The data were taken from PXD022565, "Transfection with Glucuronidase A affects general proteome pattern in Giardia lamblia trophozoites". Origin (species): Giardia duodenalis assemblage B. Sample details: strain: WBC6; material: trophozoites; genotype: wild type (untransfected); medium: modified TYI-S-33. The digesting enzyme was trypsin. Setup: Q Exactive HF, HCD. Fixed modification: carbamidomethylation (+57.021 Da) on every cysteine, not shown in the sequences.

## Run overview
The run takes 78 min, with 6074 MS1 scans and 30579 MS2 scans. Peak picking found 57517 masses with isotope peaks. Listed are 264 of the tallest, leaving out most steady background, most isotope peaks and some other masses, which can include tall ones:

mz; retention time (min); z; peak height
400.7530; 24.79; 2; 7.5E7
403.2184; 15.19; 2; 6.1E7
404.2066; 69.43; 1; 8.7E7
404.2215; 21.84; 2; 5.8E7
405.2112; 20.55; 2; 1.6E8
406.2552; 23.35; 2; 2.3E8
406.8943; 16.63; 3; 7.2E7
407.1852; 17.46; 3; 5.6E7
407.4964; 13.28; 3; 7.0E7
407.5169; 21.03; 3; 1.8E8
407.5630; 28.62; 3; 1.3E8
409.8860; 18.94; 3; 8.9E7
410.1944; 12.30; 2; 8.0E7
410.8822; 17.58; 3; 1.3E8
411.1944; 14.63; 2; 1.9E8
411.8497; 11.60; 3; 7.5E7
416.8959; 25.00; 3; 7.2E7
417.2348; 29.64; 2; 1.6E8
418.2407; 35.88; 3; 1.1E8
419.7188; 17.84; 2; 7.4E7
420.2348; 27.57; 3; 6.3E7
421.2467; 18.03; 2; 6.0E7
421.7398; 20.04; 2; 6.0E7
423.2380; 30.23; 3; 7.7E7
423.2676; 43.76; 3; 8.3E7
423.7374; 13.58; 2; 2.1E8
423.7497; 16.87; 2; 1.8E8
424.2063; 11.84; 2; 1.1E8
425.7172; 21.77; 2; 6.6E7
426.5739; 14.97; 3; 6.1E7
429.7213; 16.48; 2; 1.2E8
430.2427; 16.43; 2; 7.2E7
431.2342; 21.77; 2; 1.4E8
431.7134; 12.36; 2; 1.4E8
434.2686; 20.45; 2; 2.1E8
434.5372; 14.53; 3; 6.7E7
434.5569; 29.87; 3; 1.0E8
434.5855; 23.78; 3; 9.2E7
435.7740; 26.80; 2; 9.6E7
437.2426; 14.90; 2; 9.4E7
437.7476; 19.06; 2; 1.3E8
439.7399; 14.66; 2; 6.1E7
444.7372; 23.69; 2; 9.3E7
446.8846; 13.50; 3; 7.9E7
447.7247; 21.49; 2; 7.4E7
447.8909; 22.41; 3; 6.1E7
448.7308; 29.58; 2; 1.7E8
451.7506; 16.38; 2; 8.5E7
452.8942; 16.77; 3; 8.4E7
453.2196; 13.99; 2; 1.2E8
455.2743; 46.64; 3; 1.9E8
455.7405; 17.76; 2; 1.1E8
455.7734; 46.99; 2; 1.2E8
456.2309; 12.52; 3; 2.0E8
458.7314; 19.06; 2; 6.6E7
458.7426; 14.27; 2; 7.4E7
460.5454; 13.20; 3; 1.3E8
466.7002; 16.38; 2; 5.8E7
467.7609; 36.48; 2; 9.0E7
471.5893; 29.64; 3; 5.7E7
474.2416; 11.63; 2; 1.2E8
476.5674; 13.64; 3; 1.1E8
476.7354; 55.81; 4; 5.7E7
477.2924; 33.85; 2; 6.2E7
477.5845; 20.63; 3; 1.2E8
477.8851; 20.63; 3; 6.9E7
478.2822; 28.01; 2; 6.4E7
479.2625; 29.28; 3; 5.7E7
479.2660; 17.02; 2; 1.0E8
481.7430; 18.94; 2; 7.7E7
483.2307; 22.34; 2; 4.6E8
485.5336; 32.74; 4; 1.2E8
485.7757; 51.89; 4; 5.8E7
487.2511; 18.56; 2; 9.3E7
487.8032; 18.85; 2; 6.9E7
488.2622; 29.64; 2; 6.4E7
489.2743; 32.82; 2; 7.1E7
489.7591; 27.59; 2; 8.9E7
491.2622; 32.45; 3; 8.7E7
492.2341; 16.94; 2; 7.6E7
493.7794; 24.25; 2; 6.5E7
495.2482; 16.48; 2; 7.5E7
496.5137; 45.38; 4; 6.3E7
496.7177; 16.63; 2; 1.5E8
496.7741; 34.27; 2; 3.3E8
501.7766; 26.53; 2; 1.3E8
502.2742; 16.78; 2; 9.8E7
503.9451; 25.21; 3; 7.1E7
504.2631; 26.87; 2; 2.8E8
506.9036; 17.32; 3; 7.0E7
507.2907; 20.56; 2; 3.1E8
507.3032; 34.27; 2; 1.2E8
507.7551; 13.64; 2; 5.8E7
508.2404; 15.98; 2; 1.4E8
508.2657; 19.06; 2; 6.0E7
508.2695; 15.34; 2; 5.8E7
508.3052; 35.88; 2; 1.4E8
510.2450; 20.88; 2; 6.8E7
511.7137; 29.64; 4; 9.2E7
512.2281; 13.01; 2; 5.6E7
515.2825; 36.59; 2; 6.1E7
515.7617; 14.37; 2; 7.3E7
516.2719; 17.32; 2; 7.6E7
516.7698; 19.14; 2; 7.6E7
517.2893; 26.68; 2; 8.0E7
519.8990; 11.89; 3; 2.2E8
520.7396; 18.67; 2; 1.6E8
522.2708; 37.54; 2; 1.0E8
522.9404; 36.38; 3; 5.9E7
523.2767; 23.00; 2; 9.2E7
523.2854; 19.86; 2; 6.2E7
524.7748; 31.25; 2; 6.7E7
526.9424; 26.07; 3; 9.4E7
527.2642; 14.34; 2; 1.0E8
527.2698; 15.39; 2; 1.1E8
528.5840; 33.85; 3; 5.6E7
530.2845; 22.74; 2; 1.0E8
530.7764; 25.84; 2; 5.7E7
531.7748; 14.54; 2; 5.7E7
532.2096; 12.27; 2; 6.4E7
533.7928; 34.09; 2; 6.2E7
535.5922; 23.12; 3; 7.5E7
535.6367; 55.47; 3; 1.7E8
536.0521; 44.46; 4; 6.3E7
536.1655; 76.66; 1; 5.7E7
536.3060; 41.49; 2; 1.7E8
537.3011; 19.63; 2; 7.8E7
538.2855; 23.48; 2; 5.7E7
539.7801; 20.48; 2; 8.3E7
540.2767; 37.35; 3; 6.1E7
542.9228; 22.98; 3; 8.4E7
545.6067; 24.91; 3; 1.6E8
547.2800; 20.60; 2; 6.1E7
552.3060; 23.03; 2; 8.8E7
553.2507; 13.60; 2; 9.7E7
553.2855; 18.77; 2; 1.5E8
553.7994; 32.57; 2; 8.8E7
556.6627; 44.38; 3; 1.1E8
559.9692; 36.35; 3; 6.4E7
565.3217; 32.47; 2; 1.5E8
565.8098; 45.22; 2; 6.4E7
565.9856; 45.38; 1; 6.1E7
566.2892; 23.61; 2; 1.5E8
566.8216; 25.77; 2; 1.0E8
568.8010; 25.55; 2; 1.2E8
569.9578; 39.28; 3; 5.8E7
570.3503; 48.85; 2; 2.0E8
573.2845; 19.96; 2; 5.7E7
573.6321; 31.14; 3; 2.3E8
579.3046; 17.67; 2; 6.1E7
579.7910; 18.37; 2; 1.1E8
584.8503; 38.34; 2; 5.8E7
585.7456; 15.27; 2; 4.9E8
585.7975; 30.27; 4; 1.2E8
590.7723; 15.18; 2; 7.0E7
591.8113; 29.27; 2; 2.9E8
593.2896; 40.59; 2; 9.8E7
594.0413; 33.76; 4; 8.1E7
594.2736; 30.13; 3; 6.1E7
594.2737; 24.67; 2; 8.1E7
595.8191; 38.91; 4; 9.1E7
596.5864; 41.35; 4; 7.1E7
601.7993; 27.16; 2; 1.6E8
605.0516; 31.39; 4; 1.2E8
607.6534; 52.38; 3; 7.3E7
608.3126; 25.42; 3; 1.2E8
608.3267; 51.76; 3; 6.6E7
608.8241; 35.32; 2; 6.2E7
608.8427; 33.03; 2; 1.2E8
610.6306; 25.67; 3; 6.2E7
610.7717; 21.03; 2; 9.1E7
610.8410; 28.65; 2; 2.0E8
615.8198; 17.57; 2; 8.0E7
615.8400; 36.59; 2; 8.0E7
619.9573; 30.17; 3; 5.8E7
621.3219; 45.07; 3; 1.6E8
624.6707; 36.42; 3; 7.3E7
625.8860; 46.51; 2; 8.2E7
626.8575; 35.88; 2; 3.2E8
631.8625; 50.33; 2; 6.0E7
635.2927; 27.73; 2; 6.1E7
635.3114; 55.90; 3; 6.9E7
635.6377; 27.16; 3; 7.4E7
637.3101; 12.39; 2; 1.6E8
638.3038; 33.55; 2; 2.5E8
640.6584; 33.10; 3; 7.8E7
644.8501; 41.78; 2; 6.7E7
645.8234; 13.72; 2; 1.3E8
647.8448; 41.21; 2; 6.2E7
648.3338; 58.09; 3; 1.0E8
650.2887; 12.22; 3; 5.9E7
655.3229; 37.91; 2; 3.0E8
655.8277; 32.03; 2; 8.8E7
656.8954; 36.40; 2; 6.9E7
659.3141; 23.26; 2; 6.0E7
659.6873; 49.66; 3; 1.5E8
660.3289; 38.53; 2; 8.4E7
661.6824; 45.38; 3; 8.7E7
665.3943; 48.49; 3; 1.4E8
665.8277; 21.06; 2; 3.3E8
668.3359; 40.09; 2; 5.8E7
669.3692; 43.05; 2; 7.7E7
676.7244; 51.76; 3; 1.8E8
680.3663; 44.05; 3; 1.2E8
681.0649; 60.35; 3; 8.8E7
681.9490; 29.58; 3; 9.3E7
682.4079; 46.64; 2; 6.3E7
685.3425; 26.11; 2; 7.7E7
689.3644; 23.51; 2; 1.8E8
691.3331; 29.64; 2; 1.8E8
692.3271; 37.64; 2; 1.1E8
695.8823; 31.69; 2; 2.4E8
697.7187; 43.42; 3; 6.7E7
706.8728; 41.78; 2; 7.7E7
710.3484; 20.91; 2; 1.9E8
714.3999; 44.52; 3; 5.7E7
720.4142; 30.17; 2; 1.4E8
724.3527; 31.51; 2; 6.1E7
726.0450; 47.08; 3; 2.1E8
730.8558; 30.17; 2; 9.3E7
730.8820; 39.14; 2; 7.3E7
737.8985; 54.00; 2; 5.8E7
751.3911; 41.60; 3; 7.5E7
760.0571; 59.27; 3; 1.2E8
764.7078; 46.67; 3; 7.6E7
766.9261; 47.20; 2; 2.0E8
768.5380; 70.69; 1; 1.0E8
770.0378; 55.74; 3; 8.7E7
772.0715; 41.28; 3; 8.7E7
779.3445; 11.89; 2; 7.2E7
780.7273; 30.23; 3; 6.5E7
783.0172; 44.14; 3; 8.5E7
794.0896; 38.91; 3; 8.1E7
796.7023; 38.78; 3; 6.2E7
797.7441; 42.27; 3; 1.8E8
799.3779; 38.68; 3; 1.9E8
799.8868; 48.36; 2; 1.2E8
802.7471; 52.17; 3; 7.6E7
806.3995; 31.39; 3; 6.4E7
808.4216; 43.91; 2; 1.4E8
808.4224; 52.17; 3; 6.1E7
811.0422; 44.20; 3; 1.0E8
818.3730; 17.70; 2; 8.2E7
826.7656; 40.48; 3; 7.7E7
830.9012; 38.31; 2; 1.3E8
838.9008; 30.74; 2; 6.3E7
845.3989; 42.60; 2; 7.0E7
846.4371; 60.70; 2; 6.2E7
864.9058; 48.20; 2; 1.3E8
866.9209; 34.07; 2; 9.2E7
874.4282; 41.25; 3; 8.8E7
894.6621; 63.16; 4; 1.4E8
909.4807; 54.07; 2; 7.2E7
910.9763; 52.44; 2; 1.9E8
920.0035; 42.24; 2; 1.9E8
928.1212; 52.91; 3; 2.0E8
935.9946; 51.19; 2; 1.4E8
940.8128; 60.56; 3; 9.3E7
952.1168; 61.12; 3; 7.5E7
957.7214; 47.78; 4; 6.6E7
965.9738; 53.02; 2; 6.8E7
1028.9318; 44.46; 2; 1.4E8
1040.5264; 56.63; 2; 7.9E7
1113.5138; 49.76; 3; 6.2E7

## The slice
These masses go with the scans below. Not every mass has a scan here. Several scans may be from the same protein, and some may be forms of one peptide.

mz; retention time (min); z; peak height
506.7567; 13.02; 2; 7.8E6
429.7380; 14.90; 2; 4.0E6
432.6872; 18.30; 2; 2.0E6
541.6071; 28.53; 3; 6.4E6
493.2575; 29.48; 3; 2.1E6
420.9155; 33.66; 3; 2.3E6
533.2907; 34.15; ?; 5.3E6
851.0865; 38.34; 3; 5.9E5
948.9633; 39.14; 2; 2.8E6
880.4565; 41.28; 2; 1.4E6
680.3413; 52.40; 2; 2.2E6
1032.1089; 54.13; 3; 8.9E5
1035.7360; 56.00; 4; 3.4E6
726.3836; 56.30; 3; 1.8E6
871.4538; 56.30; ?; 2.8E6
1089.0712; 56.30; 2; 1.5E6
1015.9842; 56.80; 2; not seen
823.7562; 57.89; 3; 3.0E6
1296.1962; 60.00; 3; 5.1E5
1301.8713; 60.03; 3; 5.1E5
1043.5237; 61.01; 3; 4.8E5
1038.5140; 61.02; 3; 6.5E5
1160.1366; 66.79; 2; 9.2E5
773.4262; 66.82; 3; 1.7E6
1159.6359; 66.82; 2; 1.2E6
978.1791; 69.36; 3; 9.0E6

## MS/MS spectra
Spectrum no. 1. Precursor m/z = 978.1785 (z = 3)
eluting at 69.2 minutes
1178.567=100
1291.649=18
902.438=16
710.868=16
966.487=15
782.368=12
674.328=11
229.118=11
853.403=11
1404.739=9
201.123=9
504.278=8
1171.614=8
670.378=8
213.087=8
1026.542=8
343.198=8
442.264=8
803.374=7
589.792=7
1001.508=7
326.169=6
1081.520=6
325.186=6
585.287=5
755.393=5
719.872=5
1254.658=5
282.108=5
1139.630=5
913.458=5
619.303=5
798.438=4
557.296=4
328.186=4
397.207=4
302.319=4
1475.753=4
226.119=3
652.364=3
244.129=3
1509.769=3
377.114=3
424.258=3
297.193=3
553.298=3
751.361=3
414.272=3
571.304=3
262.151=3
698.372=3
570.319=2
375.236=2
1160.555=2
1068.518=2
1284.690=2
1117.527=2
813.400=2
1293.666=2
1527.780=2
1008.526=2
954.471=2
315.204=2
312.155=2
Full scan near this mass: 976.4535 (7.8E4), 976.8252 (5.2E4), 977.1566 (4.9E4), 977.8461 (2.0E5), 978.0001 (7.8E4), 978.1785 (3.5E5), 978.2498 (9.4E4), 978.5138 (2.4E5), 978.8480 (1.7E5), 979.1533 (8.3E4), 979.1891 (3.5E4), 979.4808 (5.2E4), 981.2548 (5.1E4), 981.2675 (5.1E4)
Assigned peaks:
ion	m/z
internal IS	201.123
internal PD	213.087
b3-H2O+	226.119
internal DI	229.118
b3+	244.129
y2+	262.151
a4+	315.204
b4-H2O+	325.186
internal LPD	326.169
internal VDI	328.186
b4+	343.198
y3+	375.236
internal PDLA	397.207
a5+	414.272
b5-H2O+	424.258
b5+	442.264
y4+	504.278
b6+	557.296
y10++	589.792
y5+	619.303
b7-H2O+	652.364
b7+	670.378
y6+	782.368
b8+	798.438
y7+	853.403
b9+	913.458
y8+	966.487
b10-H2O+	1008.526
b10+	1026.542
y9+	1081.520
b11+	1139.630
y10-H2O+	1160.555
y10+	1178.567
b12+	1254.658
y11+	1291.649
y12+	1404.739
b15-H2O+	1509.769
b15+	1527.780
Proposed peptide: VGSVVDIQDILDTTAILPDLAYDEISR as its M+1 isotope
How sure: confident
Next best: none found

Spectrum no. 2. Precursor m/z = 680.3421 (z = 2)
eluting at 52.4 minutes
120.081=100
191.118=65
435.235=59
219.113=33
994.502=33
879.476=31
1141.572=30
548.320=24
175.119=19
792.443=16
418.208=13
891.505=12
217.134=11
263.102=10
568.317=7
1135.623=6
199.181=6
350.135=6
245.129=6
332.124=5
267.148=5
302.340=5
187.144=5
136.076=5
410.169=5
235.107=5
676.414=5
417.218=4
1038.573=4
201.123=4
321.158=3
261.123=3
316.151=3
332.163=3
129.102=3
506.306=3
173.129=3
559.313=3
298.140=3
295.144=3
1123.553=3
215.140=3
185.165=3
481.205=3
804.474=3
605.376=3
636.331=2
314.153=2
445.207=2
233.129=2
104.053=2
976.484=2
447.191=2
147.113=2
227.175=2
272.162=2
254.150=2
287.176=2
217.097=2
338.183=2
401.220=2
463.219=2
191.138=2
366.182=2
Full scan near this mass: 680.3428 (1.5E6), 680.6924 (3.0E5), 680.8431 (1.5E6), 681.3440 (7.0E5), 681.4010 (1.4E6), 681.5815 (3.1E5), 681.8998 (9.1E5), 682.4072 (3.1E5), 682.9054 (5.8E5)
Assigned peaks:
ion	m/z
imm. M	104.053
imm. F	120.081
imm. Y	136.076
internal SL-CO	173.129
y1+	175.119
a2+	191.118
internal SL	201.123
b2+	219.113
internal PY-CO	233.129
internal FD-CO	235.107
internal PY	261.123
internal FD	263.102
internal FF-CO	267.148
internal FF	295.144
internal DSL-H2O	298.140
internal SLM-H2O	314.153
internal DSL	316.151
y2-NH3+	321.158
internal FDS-H2O	332.124
internal SLM	332.163
y2+	338.183
internal FDS	350.135
b3+	366.182
internal FFD	410.169
y3-NH3+	418.208
y3+	435.235
internal DSLM	447.191
internal FDSL	463.219
b4+	481.205
y4+	548.320
y6+	792.443
y7+	879.476
y8-H2O+	976.484
y8+	994.502
y9-H2O+	1123.553
y9+	1141.572
Proposed peptide: AFFDSLMIPYR
How sure: confident
Next best: none found

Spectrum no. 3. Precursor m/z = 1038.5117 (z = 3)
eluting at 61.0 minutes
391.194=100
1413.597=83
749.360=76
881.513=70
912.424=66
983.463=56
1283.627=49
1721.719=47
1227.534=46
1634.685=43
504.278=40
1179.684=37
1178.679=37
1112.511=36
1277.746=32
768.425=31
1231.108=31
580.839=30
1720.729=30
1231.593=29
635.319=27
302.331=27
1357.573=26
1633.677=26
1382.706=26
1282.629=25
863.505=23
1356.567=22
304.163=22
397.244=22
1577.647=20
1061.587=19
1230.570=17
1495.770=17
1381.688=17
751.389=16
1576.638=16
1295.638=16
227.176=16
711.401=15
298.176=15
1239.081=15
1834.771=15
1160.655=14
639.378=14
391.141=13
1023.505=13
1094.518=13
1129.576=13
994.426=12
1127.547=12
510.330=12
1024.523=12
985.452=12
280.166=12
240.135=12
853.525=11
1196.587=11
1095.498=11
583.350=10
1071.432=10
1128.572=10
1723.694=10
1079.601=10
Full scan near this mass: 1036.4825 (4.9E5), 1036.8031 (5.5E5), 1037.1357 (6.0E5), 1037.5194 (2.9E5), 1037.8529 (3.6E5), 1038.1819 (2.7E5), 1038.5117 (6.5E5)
Assigned peaks:
ion	m/z
b2+	227.176
internal PTV-H2O	280.166
internal PTV	298.176
y2+	304.163
y3+	391.194
internal PTVV	397.244
y4+	504.278
internal PTVVI	510.330
b6+	583.350
y5+	635.319
b7+	711.401
y6+	749.360
b8-NH3+	751.389
b8+	768.425
b9-H2O+	863.505
b9+	881.513
y7+	912.424
y8+	983.463
b11-H2O+	1061.587
b11+	1079.601
y9+	1112.511
b12-H2O+	1160.655
b12+	1178.679
b12+ isotope	1179.684
y10+	1227.534
b13+	1277.746
y11+	1356.567
y11+ isotope	1357.573
y12+	1413.597
y14+	1633.677
y14+ isotope	1634.685
y15+	1720.729
y15+ isotope	1721.719
Proposed peptide: LLGEGLQGLPTVVISGYGEDEAYNMLSER as its M+3 isotope
How sure: probable
Next best: none found

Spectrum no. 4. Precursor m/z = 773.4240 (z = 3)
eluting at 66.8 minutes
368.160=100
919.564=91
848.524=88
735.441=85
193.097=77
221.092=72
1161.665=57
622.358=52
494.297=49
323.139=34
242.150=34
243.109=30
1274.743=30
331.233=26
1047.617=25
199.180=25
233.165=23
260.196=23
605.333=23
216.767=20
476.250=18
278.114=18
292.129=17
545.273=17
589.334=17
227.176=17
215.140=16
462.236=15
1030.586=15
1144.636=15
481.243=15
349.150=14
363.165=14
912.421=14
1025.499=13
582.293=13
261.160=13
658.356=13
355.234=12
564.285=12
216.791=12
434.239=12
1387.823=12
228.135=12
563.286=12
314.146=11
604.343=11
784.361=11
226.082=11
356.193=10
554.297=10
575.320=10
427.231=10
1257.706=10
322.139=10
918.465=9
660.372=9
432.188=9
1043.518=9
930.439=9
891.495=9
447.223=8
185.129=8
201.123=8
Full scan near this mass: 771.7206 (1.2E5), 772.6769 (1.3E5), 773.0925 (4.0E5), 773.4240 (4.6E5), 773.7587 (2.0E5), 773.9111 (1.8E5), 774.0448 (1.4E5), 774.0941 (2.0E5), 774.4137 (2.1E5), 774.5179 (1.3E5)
Assigned peaks:
ion	m/z
internal AL	185.129
a2+	193.097
internal LL-CO	199.180
internal LT	215.140
b2+	221.092
internal LL	227.176
internal LN	228.135
internal FL-CO	233.165
internal IQ	242.150
internal NQ	243.109
y2+	260.196
internal FL	261.160
internal GYG	278.114
internal QY	292.129
internal NQA	314.146
internal TGY	322.139
y3+	331.233
internal GYGA	349.150
internal LIQ	355.234
internal LNQ	356.193
internal QYA	363.165
b3+	368.160
internal LNQA	427.231
internal IQYA	476.250
b4+	481.243
y4+	494.297
a5+	554.297
b5-H2O+	564.285
b5+	582.293
y5-NH3+	605.333
y5+	622.358
y6+	735.441
b7-H2O+	784.361
y7+	848.524
b9-H2O+	912.421
y8+	919.564
b9+	930.439
b10-H2O+	1025.499
y9-NH3+	1030.586
b10+	1043.518
y9+	1047.617
y10-NH3+	1144.636
y10+	1161.665
y11-NH3+	1257.706
y11+	1274.743
y12+	1387.823
Proposed peptide: GYFLTGYGALLNQALIQYALK as its M+1 isotope
How sure: confident
Next best: none found

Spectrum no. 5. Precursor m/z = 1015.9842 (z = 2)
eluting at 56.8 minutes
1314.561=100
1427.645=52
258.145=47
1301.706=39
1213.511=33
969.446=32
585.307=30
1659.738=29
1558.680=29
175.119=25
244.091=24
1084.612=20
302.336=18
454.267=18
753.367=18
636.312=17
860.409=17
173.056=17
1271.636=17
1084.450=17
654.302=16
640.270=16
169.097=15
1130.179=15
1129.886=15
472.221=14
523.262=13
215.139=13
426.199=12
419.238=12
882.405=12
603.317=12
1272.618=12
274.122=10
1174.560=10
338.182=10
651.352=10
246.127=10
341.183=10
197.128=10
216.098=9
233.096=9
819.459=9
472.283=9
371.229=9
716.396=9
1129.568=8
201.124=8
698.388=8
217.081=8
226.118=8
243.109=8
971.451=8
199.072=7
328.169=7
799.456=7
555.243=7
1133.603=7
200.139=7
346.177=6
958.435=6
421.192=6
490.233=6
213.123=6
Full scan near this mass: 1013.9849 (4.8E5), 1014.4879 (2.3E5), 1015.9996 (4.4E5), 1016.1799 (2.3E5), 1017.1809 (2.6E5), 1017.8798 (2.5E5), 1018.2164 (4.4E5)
Assigned peaks:
ion	m/z
y1+	175.119
internal LT-H2O	197.128
internal SE-H2O	199.072
internal LT	215.139
internal SE	217.081
internal TM	233.096
b3+	258.145
internal LTM-H2O	328.169
y2+	338.182
internal LTM	346.177
b4+	371.229
b5-H2O+	454.267
y4+	523.262
b6-H2O+	585.307
b6+	603.317
y5+	654.302
b7-H2O+	698.388
b7+	716.396
y6+	753.367
y7+	882.405
y8+	969.446
y10+	1213.511
y11+	1314.561
y12+	1427.645
y13+	1558.680
y14+	1659.738
Proposed peptide: SGLLTMITEDSEVMNAYR as its M+1 isotope
How sure: confident
Next best: none found

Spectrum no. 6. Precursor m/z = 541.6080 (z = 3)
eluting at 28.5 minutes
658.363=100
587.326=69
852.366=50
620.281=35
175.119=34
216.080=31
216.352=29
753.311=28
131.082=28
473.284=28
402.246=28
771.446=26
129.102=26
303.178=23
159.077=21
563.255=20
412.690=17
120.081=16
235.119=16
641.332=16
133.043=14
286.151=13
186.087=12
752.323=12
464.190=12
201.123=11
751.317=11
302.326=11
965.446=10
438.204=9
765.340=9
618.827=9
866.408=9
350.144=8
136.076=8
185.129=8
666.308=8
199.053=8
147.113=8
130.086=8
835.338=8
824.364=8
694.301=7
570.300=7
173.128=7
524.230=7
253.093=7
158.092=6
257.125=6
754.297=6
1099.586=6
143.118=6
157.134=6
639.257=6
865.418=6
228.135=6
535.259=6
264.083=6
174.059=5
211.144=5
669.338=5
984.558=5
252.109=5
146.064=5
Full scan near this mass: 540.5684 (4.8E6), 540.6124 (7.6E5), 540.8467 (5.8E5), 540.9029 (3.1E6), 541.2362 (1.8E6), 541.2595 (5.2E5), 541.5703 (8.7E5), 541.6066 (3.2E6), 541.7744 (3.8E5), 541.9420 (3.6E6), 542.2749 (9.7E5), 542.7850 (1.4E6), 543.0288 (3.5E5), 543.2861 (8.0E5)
Assigned peaks:
ion	m/z
a2+	131.082
internal LA-CO	157.134
y1-NH3+	158.092
b2+	159.077
y1+	175.119
internal LA	185.129
internal AN	186.087
internal VQ	228.135
internal PH	235.119
internal HD	253.093
internal ANA	257.125
y2-NH3+	286.151
y2+	303.178
internal PHD	350.144
y3+	402.246
internal PHDN	464.190
y4+	473.284
b5+	524.230
internal PHDNV	563.255
y5-NH3+	570.300
y5+	587.326
y11++	618.827
b6+	639.257
y6-NH3+	641.332
y6+	658.363
y7+	771.446
b8-NH3+	835.338
b8+	852.366
b9+	965.446
y9+	984.558
y10+	1099.586
Proposed peptide: SAMPHDNVLANAVQR
How sure: confident
Next best: none found

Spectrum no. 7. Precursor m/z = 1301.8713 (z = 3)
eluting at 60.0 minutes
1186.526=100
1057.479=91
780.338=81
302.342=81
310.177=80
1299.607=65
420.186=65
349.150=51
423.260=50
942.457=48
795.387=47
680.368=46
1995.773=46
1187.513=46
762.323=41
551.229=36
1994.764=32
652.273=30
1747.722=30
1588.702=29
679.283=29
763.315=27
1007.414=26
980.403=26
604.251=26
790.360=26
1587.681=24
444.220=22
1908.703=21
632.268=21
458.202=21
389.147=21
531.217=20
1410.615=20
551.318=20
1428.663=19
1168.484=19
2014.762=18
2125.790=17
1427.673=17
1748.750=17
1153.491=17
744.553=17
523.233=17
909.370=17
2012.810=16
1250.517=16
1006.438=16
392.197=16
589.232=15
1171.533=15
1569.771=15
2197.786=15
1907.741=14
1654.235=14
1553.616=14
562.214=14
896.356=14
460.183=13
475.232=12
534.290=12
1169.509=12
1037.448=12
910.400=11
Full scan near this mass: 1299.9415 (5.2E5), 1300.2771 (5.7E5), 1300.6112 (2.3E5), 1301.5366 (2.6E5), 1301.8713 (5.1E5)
Assigned peaks:
ion	m/z
y2+	310.177
b3+	349.150
internal MEQ	389.147
internal PFF	392.197
b4+	420.186
y3+	423.260
a5+	523.233
y4-NH3+	534.290
b5+	551.229
y4+	551.318
internal CCQL	562.214
b6+	679.283
y5+	680.368
b7-H2O+	762.323
b7-NH3+	763.315
b7+	780.338
y6+	795.387
y7+	942.457
b9-H2O+	1006.438
b9-NH3+	1007.414
y8+	1057.479
b10-H2O+	1153.491
y9-NH3+	1169.509
b10+	1171.533
y9+	1186.526
y10+	1299.607
y11-NH3+	1410.615
y11+	1427.673
y12+	1587.681
y13+	1747.722
y14+	1907.741
y15+	1994.764
y15+ isotope	1995.773
Proposed peptide: GYQAMQTPFFMEQEAM(ox)SCCCQLEDFDEQLYK as its M+3 isotope
How sure: possible
Next best: GYQAMQTPFFM(ox)EQEAMSCCCQLEDFDEQLYK as its M+3 isotope, possible

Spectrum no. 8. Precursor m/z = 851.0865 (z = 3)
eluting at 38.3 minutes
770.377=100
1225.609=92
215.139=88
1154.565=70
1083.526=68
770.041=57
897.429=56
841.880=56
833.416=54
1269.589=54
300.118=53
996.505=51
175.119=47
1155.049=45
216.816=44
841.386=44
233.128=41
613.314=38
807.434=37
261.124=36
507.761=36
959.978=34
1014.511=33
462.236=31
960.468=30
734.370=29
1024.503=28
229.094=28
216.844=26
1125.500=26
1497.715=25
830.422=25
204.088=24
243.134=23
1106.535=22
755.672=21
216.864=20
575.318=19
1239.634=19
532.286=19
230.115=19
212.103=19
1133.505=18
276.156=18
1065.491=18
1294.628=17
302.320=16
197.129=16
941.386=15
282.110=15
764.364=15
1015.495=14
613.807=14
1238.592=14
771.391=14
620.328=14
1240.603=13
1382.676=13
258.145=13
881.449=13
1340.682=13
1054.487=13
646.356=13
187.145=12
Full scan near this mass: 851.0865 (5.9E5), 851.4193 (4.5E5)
Assigned peaks:
ion	m/z
y1+	175.119
a2+	215.139
b2+	243.134
y9++	507.761
y5+	532.286
y11++	613.314
y21+++	770.041
y21+++ isotope	770.377
y15++	830.422
y18++	959.978
y9-H2O+	996.505
y9+	1014.511
y19-H2O++	1015.495
y19++	1024.503
y21++	1154.565
y11+	1225.609
Proposed peptide: EIPYEGTTPHSIPNPFTHAQGTR as its M+1 isotope
How sure: probable
Next best: none found

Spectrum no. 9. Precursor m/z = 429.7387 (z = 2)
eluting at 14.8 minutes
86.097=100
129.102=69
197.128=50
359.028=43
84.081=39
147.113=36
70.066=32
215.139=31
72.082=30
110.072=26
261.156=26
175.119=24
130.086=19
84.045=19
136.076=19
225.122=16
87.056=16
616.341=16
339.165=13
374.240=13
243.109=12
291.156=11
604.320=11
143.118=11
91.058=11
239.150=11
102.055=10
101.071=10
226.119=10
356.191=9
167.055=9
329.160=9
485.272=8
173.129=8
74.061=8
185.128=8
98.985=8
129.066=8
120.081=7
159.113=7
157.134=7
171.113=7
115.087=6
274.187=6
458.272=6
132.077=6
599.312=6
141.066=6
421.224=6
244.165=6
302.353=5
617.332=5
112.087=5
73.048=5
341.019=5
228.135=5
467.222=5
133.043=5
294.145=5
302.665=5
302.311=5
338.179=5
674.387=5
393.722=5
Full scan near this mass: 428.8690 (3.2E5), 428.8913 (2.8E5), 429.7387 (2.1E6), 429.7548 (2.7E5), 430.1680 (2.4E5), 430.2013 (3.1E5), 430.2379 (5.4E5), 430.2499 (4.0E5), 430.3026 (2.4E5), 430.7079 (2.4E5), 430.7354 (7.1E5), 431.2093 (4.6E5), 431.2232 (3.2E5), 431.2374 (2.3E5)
Assigned peaks:
ion	m/z
imm. E-H2O	84.045
imm. K-NH3	84.081
imm. L/I	86.097
imm. N	87.056
imm. Q	101.071
a1+	102.055
y1-H2O+	129.102
y1-NH3+	130.086
y1+	147.113
a2+	215.139
b2-H2O+	225.122
y2+	261.156
b3-H2O+	339.165
internal LNQ	356.191
y3+	374.240
precursor-NH3++	421.224
b4-H2O+	467.222
y4-NH3+	485.272
y5-NH3+	599.312
y5+	616.341
Proposed peptide: ELNQLNK
How sure: probable
Next best: none found

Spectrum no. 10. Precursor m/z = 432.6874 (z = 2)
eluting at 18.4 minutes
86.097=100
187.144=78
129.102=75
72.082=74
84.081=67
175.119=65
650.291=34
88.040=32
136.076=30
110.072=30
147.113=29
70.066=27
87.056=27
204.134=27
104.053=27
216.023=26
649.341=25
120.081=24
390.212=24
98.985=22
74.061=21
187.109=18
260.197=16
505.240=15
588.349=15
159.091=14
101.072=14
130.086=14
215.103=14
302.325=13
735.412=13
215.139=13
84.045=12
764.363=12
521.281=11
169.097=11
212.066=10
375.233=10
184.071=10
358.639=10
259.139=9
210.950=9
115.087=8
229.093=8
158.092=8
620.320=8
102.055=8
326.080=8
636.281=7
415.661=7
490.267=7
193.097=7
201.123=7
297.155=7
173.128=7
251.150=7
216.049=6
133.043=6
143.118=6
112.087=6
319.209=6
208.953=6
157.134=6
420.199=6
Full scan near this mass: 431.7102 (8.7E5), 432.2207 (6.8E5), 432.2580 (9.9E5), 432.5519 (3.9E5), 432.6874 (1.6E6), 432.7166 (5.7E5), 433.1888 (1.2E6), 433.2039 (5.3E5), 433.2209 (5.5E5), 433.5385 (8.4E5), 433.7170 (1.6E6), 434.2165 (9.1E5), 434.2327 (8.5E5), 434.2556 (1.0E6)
Assigned peaks:
ion	m/z
imm. K-NH3	84.081
a1+	87.056
imm. D	88.040
imm. M	104.053
y1-H2O+	129.102
y1-NH3+	130.086
y1+	147.113
imm. W	159.091
y2-NH3+	187.109
y2+	204.134
b2-NH3+	212.066
b2+	229.093
y3+	390.212
y4+	505.240
y5+	636.281
Proposed peptide: NNMDWGK
How sure: confident
Next best: none found

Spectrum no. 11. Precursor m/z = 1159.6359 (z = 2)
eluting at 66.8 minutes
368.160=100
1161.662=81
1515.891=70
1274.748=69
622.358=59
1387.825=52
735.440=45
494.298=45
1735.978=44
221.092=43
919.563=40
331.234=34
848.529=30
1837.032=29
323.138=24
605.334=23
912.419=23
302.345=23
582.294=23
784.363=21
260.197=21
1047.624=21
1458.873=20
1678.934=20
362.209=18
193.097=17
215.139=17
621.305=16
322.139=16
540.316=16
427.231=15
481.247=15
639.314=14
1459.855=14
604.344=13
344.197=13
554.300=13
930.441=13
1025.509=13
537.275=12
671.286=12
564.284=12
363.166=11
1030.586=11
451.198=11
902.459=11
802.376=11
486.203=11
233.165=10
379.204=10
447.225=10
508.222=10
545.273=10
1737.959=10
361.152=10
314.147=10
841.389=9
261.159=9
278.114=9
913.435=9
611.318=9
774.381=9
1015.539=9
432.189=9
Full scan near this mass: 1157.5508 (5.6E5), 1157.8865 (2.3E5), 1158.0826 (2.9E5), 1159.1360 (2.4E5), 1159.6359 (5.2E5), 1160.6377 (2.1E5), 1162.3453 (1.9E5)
Assigned peaks:
ion	m/z
a2+	193.097
internal LT	215.139
b2+	221.092
internal FL-CO	233.165
y2+	260.197
internal FL	261.159
internal GYG	278.114
internal NQA	314.147
internal TGY	322.139
y3+	331.234
internal FLT-H2O	344.197
internal FLT	362.209
internal QYA	363.166
b3+	368.160
internal LNQA	427.231
b4+	481.247
y4+	494.298
a5+	554.300
b5-H2O+	564.284
b5+	582.294
y5-NH3+	605.334
a6+	611.318
b6-H2O+	621.305
y5+	622.358
b6+	639.314
y6+	735.440
a7+	774.381
b7-H2O+	784.363
b7+	802.376
b8-H2O+	841.389
y7+	848.529
b9-H2O+	912.419
y8+	919.563
b9+	930.441
b10-H2O+	1025.509
y9-NH3+	1030.586
y9+	1047.624
y10+	1161.662
y11+	1274.748
y12+	1387.825
y13+	1458.873
y14+	1515.891
y16+	1735.978
y17+	1837.032
Proposed peptide: GYFLTGYGALLNQALIQYALK as its M+1 isotope
How sure: confident
Next best: none found

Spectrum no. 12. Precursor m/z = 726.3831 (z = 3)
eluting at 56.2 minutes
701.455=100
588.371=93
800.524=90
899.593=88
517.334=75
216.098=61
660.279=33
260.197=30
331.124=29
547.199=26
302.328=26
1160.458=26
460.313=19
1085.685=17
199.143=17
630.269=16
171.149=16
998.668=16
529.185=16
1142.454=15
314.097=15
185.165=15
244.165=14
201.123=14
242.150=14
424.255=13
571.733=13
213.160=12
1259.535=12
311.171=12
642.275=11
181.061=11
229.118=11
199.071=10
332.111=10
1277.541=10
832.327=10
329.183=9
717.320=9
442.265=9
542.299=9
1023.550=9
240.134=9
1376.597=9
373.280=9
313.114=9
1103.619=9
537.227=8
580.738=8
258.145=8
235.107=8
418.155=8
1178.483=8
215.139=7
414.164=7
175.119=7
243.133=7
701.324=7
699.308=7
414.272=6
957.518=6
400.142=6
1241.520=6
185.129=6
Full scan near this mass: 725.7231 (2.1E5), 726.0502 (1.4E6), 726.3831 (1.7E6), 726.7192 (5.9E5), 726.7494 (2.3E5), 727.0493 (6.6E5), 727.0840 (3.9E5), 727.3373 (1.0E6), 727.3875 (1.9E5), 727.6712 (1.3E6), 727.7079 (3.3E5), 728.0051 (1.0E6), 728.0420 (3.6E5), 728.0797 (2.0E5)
Assigned peaks:
ion	m/z
internal VV-CO	171.149
internal LA	185.129
internal VL-CO	185.165
b2-NH3+	199.071
internal VV	199.143
internal SI	201.123
internal VL	213.160
internal EI-CO	215.139
b2+	216.098
internal GSI-H2O	240.134
internal LAG	242.150
internal EI	243.133
internal GSI	258.145
y2+	260.197
b3-H2O+	313.114
b3-NH3+	314.097
internal LAGS	329.183
b3+	331.124
internal DSE	332.111
y3+	373.280
b4-H2O+	400.142
b4+	418.155
y4+	460.313
y5+	517.334
b5-H2O+	529.185
b5+	547.199
y6+	588.371
b6-H2O+	642.275
b6+	660.279
y7+	701.455
y8+	800.524
b8+	832.327
y9+	899.593
y10+	998.668
y11+	1085.685
b12-H2O+	1160.458
b12+	1178.483
b13-H2O+	1259.535
b13+	1277.541
Proposed peptide: SQDSEIGDGTTSVVVLAGSILK as its M+1 isotope
How sure: confident
Next best: none found

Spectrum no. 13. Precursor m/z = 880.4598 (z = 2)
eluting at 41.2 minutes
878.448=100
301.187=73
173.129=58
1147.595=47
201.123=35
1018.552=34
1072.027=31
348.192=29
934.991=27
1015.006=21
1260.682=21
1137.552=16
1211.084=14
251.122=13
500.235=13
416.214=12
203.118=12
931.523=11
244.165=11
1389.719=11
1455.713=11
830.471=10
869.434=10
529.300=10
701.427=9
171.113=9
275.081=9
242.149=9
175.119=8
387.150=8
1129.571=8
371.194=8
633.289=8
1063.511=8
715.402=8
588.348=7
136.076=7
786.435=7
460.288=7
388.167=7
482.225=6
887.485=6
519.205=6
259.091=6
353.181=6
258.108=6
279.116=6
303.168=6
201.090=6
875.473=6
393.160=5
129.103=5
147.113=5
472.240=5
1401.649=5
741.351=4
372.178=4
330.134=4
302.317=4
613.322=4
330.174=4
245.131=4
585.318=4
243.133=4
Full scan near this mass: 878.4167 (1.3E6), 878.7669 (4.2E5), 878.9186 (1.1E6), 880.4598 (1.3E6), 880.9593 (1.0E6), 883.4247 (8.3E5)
Assigned peaks:
ion	m/z
b2+	171.113
y1+	175.119
b3+	242.149
internal GAE	258.108
b4-H2O+	353.181
b4+	371.194
internal EEI	372.178
internal GAEE	387.150
y4+	460.288
a5+	472.240
b5-H2O+	482.225
b5+	500.235
y5+	588.348
b6+	613.322
y6+	701.427
y7+	830.471
y8+	931.523
y9+	1018.552
y10-H2O+	1129.571
y10+	1147.595
y11+	1260.682
y12+	1389.719
Proposed peptide: LGAEEIESTELQTALR
How sure: confident
Next best: none found

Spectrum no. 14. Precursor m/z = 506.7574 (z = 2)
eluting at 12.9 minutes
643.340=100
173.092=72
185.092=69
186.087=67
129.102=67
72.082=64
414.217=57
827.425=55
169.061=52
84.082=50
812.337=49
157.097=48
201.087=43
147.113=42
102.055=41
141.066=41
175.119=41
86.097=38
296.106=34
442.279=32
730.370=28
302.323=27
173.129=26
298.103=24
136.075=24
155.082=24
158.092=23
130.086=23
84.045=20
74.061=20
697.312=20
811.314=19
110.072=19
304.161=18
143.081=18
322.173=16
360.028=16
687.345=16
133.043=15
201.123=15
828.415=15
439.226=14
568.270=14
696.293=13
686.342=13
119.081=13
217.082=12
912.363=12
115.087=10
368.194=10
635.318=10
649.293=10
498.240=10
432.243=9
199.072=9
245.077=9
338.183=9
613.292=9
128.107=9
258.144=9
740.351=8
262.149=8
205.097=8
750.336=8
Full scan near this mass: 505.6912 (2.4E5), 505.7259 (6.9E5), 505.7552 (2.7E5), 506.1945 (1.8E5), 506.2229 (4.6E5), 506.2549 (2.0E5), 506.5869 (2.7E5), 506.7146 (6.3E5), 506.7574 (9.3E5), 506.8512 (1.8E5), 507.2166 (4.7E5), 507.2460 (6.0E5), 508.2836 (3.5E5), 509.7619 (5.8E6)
Assigned peaks:
ion	m/z
imm. V	72.082
imm. E-H2O	84.045
imm. K-NH3	84.082
imm. E	102.055
y1-H2O+	129.102
y1-NH3+	130.086
y1+	147.113
a2+	158.092
b2-NH3+	169.061
b2+	186.087
y2-H2O+	258.144
y6++	322.173
internal PNGV	368.194
y8++	414.217
y4+	432.243
precursor-NH3++	498.240
y6+	643.340
y7+	730.370
y8+	827.425
Proposed peptide: ANPSPNGVEK
How sure: confident
Next best: none found
Probable co-eluting peptide: AEDEETYR, 2+, precursor 506.71. Ions: y1+ 175.119, b2+ 201.087, y2+ 338.183, y3+ 439.226, y4+ 568.270, y5+ 697.312, y6+ 812.337

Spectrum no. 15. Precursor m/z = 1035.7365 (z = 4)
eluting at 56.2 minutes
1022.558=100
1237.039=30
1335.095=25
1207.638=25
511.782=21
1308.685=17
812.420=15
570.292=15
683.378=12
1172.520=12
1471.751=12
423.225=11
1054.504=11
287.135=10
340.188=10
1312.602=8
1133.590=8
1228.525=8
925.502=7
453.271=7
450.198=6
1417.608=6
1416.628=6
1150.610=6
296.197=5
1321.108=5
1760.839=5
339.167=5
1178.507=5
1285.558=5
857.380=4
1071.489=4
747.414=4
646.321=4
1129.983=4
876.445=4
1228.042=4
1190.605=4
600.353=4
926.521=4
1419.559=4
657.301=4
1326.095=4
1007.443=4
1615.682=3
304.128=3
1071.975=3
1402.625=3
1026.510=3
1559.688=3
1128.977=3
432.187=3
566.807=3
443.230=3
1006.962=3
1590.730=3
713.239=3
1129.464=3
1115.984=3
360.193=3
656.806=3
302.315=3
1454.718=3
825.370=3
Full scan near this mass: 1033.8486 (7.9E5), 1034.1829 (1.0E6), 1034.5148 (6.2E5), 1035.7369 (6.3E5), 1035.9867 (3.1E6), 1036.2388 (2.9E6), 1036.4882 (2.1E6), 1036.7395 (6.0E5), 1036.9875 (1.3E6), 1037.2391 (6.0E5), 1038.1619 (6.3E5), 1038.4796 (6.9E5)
Assigned peaks:
ion	m/z
internal TGQ	287.135
b3-H2O+	296.197
internal PLE	340.188
internal PVY	360.193
y3+	423.225
internal YTGQ	450.198
internal PLEL	453.271
y8++	511.782
y9-H2O++	566.807
y4+	570.292
internal PVYTGQ	646.321
y5+	683.378
y6+	812.420
b22+++	857.380
y7+	925.502
b17++	1006.962
y8+	1022.558
a9+	1026.510
b9+	1054.504
b18++	1071.489
y9-NH3+	1133.590
y9+	1150.610
b20++	1172.520
y10-NH3+	1190.605
y10+	1207.638
b21-H2O++	1228.042
b21-NH3++	1228.525
b21++	1237.039
b22++	1285.558
y11+	1308.685
b23-H2O++	1326.095
b23++	1335.095
b24++	1416.628
y12-NH3+	1454.718
y12+	1471.751
b27++	1559.688
b13+	1590.730
b15+	1760.839
Proposed peptide: ITVNECLSHPYFEGIHDESDEPVYTGQPLELFFEK
How sure: confident
Next best: none found

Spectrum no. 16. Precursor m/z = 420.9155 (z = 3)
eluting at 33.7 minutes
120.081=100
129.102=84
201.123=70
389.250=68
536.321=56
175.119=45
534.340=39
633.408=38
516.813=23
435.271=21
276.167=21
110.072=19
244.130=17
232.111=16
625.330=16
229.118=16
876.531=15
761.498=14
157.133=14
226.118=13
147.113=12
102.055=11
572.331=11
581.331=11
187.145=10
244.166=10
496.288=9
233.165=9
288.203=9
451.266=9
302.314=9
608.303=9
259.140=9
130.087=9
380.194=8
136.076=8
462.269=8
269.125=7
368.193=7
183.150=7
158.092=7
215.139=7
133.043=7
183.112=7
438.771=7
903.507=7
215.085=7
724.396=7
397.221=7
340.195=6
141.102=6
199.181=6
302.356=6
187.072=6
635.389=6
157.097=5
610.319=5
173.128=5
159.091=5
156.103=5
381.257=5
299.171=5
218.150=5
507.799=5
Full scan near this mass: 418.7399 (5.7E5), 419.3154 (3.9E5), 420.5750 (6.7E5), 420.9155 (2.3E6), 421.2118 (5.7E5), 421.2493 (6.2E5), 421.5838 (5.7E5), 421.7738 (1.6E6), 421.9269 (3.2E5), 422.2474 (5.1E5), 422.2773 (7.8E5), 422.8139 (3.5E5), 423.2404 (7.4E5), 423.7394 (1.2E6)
Assigned peaks:
ion	m/z
imm. E	102.055
imm. F	120.081
internal GV-CO	129.102
internal GV	157.097
y1-NH3+	158.092
y1+	175.119
internal EG	187.072
a2+	201.123
b2+	229.118
internal DK	244.130
y2+	288.203
y6++	381.257
y3+	435.271
y7++	438.771
y9++	516.813
y4+	534.340
y10-H2O++	572.331
y10++	581.331
b6-H2O+	610.319
y5+	633.408
y6+	761.498
y7+	876.531
Proposed peptide: VEGVDKVVFIR
How sure: confident
Next best: none found

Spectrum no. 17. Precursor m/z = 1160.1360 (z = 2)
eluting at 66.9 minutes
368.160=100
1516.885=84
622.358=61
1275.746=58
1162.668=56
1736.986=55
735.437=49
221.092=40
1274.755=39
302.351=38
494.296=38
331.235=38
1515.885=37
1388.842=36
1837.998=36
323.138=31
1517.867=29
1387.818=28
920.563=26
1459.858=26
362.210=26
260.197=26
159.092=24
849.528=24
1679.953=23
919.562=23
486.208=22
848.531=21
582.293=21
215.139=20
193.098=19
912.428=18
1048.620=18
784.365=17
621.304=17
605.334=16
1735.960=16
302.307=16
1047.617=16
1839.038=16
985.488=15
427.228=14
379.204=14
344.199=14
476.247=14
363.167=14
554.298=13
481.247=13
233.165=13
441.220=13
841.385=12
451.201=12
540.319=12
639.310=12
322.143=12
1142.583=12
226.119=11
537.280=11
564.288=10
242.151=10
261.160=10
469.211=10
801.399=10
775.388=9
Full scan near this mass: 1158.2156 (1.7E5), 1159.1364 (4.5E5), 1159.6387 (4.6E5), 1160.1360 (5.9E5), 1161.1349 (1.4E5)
Assigned peaks:
ion	m/z
a2+	193.098
internal LT	215.139
b2+	221.092
internal FL-CO	233.165
internal IQ	242.151
y2+	260.197
internal FL	261.160
y3+	331.235
internal FLT-H2O	344.199
internal FLT	362.210
internal QYA	363.167
b3+	368.160
internal LNQA	427.228
internal IQYA	476.247
b4+	481.247
y4+	494.296
a5+	554.298
b5-H2O+	564.288
b5+	582.293
y5-NH3+	605.334
b6-H2O+	621.304
y5+	622.358
b6+	639.310
y6+	735.437
b7-H2O+	784.365
b8-H2O+	841.385
y7+	848.531
y7+ isotope	849.528
b9-H2O+	912.428
y8+	919.562
y8+ isotope	920.563
y9+	1047.617
y9+ isotope	1048.620
y11+	1274.755
y12+	1387.818
y14+	1515.885
y14+ isotope	1516.885
y16+	1735.960
Proposed peptide: GYFLTGYGALLNQALIQYALK as its M+2 isotope
How sure: probable
Next best: none found

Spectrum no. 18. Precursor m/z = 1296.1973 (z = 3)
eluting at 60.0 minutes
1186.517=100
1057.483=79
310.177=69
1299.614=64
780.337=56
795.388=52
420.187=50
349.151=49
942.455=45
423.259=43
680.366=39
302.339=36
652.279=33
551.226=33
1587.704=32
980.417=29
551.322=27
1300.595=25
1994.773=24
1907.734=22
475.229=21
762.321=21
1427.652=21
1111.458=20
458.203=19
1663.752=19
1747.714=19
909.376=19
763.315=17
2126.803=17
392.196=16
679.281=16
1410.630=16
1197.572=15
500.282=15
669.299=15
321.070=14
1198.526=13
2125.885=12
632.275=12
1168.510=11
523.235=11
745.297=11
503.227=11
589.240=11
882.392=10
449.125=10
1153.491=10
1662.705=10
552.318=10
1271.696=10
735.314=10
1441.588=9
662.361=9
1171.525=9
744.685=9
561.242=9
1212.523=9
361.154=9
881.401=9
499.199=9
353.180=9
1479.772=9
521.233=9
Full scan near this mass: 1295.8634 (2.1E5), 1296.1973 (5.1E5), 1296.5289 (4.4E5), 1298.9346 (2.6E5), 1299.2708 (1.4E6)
Assigned peaks:
ion	m/z
y2+	310.177
internal CC	321.070
b3+	349.151
internal MQT	361.154
internal PFF	392.196
b4+	420.187
y3+	423.259
internal CCQ	449.125
internal MQTP	458.203
a5+	523.235
b5+	551.226
y4+	551.322
internal PFFME	652.279
y5-H2O+	662.361
b6+	679.281
y5+	680.366
b7-H2O+	762.321
b7-NH3+	763.315
b7+	780.337
y6+	795.388
y7+	942.455
y8+	1057.483
b10-H2O+	1153.491
y9-H2O+	1168.510
b10+	1171.525
y9+	1186.517
y10+	1299.614
y11-NH3+	1410.630
y11+	1427.652
y12+	1587.704
y13+	1747.714
y14+	1907.734
y15+	1994.773
Proposed peptide: GYQAMQTPFFMEQEAMSCCCQLEDFDEQLYK as its M+2 isotope
How sure: confident
Next best: none found

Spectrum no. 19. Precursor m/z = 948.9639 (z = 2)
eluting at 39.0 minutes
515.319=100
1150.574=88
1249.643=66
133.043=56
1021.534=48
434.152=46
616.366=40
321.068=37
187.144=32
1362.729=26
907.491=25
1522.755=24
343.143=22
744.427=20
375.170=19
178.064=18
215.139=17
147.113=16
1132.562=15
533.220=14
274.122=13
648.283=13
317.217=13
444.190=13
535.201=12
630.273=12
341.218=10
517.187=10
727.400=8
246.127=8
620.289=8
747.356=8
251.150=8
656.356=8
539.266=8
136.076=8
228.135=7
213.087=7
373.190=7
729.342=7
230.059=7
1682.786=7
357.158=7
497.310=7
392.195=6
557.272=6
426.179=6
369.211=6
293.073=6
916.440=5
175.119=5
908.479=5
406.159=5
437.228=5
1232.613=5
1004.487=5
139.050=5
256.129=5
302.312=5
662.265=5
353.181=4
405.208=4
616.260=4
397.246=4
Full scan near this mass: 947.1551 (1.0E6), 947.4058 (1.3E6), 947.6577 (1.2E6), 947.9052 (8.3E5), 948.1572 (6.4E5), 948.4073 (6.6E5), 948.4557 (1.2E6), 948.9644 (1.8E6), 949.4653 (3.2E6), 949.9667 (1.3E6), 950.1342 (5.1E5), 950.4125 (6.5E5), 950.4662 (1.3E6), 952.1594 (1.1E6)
Assigned peaks:
ion	m/z
imm. C(cam)	133.043
imm. Y	136.076
y1+	147.113
a2+	187.144
b2+	215.139
internal LC-CO	246.127
internal PTG	256.129
internal LC	274.122
internal CC-CO	293.073
y3+	317.217
internal CC	321.068
b3-H2O+	357.158
internal PTGI	369.211
internal CLV	373.190
b3+	375.170
internal LCC	434.152
y5-H2O+	497.310
y5+	515.319
b4-H2O+	517.187
internal CCLV	533.220
b4+	535.201
y6+	616.366
a5+	620.289
b5-H2O+	630.273
b5+	648.283
y7-NH3+	727.400
b6-H2O+	729.342
y7+	744.427
b6+	747.356
y8+	907.491
y9+	1021.534
y10-H2O+	1132.562
y10+	1150.574
y11-NH3+	1232.613
y11+	1249.643
y12+	1362.729
y13+	1522.755
y14+	1682.786
Proposed peptide: TLCCLVENYQTPTGIK
How sure: confident
Next best: none found

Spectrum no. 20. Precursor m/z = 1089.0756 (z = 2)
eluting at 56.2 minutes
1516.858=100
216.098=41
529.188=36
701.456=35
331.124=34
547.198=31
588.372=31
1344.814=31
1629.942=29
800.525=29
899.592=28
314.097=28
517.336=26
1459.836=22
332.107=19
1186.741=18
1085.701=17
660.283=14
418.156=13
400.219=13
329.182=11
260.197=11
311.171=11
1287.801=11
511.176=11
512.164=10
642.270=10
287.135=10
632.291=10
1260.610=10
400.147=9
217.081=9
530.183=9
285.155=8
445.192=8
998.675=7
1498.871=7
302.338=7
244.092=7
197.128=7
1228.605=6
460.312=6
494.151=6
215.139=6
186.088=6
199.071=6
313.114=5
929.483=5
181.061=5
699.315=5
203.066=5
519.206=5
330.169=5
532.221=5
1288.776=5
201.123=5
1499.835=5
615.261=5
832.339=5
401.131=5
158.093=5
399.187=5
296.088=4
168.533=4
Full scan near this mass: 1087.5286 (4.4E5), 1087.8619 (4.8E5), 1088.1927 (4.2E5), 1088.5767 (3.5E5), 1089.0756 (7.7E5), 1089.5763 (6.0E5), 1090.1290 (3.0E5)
Assigned peaks:
ion	m/z
b2-NH3+	199.071
internal SI	201.123
internal DS	203.066
b2+	216.098
internal SE	217.081
internal QD	244.092
y2+	260.197
b3-H2O+	313.114
b3-NH3+	314.097
internal LAGS	329.182
b3+	331.124
internal DSE	332.107
b4-H2O+	400.147
b4-NH3+	401.131
b4+	418.156
internal DSEI	445.192
y4+	460.312
y5+	517.336
a5+	519.206
b5-H2O+	529.188
b5+	547.198
y6+	588.372
a6+	632.291
b6-H2O+	642.270
b6+	660.283
y7+	701.456
y8+	800.525
b8+	832.339
y9+	899.592
y11+	1085.701
y12+	1186.741
y14+	1344.814
y15+	1459.836
y16-NH3+	1499.835
y16+	1516.858
y17+	1629.942
Proposed peptide: SQDSEIGDGTTSVVVLAGSILK as its M+1 isotope
How sure: confident
Next best: none found

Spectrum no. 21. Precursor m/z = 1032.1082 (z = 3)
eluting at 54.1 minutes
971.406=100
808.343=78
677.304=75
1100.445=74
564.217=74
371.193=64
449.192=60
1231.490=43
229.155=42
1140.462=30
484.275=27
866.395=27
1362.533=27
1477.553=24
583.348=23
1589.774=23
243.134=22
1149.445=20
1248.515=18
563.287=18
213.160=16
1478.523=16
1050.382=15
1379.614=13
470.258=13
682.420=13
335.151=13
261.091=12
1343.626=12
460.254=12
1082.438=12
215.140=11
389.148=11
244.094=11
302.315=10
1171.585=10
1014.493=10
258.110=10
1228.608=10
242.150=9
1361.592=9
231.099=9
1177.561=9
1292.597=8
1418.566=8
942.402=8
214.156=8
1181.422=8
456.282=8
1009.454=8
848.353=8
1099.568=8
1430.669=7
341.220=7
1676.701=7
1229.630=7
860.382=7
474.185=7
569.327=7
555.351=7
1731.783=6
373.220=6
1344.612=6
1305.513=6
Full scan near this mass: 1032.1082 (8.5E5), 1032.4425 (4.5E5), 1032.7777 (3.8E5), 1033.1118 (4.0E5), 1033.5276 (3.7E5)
Assigned peaks:
ion	m/z
internal IV	213.160
internal QI-CO	214.156
a2+	215.140
internal QI	242.150
b2+	243.134
internal EQ	258.110
internal ME	261.091
y2+	335.151
internal QIV	341.220
b3+	371.193
y3+	449.192
a4+	456.282
internal EQIV	470.258
b4+	484.275
a5+	555.351
y4+	564.217
b5+	583.348
y5+	677.304
b6+	682.420
y6+	808.343
b14++	866.395
y7+	971.406
y8-H2O+	1082.438
b9+	1099.568
y8+	1100.445
b10+	1228.608
y9+	1231.490
y20++	1305.513
b11+	1343.626
y10+	1362.533
b12+	1430.669
y11+	1477.553
b14+	1731.783
Proposed peptide: IEQIVVCKEEDSWDMMEYMIDNCR as its M+1 isotope
How sure: confident
Next best: none found

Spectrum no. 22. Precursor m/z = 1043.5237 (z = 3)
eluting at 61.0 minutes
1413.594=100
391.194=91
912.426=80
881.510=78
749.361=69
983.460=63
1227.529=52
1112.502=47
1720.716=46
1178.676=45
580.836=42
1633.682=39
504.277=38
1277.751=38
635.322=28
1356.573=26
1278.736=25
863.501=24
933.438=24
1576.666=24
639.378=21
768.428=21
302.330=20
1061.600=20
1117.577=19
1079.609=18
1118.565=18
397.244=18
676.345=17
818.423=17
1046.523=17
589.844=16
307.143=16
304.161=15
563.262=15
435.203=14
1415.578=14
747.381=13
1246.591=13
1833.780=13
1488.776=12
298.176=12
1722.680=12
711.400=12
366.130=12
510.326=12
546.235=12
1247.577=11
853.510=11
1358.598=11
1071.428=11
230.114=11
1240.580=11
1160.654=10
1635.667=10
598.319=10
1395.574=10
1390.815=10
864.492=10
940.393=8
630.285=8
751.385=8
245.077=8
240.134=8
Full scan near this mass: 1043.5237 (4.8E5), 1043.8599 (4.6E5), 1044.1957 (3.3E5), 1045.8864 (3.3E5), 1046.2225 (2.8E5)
Assigned peaks:
ion	m/z
internal ED	245.077
y2+	304.161
y3+	391.194
y4+	504.277
y5+	635.322
b7+	711.400
y6+	749.361
b8+	768.428
a9+	853.510
b9-H2O+	863.501
b9-NH3+	864.492
b9+	881.510
y7+	912.426
y8+	983.460
y9+	1112.502
y10+	1227.529
y11+	1356.573
y12-H2O+	1395.574
y12+	1413.594
y13+	1576.666
y14+	1633.682
y15+	1720.716
y16+	1833.780
Proposed peptide: LLGEGLQGLP(ox)TVVISGYGEDEAYNMLSER as its M+2 isotope
How sure: probable
Next best: none found

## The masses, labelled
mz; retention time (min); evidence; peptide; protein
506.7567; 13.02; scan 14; ANPSPNGVEK; serine--tRNA ligase (A0A132P0Q9)
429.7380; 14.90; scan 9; ELNQLNK; serine--tRNA ligase (A0A132P0Q9)
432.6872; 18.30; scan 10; NNMDWGK; -
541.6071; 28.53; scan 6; SAMPHDNVLANAVQR; -
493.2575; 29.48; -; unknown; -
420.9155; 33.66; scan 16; VEGVDKVVFIR; -
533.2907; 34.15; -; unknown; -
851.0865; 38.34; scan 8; EIPYEGTTPHSIPNPFTHAQGTR as its M+1 isotope; -
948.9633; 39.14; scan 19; TLCCLVENYQTPTGIK; serine--tRNA ligase (A0A132P0Q9)
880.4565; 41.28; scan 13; LGAEEIESTELQTALR; -
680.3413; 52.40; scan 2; AFFDSLMIPYR; serine--tRNA ligase (A0A132P0Q9)
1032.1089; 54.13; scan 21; IEQIVVCKEEDSWDMMEYMIDNCR as its M+1 isotope; serine--tRNA ligase (A0A132P0Q9)
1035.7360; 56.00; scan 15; ITVNECLSHPYFEGIHDESDEPVYTGQPLELFFEK; -
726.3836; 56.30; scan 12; SQDSEIGDGTTSVVVLAGSILK as its M+1 isotope; -
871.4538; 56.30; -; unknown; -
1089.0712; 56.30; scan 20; SQDSEIGDGTTSVVVLAGSILK as its M+1 isotope; -
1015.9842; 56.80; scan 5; SGLLTMITEDSEVMNAYR as its M+1 isotope; -
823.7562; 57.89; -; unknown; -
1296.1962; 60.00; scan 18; GYQAMQTPFFMEQEAMSCCCQLEDFDEQLYK as its M+2 isotope; serine--tRNA ligase (A0A132P0Q9)
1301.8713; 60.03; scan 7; GYQAMQTPFFMEQEAM(ox)SCCCQLEDFDEQLYK as its M+3 isotope (site uncertain); serine--tRNA ligase (A0A132P0Q9)
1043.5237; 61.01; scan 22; LLGEGLQGLP(ox)TVVISGYGEDEAYNMLSER as its M+2 isotope; -
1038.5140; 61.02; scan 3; LLGEGLQGLPTVVISGYGEDEAYNMLSER as its M+3 isotope; -
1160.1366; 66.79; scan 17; GYFLTGYGALLNQALIQYALK as its M+2 isotope; serine--tRNA ligase (A0A132P0Q9)
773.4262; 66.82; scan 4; GYFLTGYGALLNQALIQYALK as its M+1 isotope; serine--tRNA ligase (A0A132P0Q9)
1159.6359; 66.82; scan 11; GYFLTGYGALLNQALIQYALK as its M+1 isotope; serine--tRNA ligase (A0A132P0Q9)
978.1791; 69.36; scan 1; VGSVVDIQDILDTTAILPDLAYDEISR as its M+1 isotope; -

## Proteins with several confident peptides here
- Scans 2, 4, 7, 9, 11, 14, 17, 18, 19 and 21: 7 peptides of serine--tRNA ligase (QR46_0055, A0A132P0Q9). These scans cover residues 56-62, 138-147, 174-194, 200-230, 318-352 and 424-439 of its 457 residues.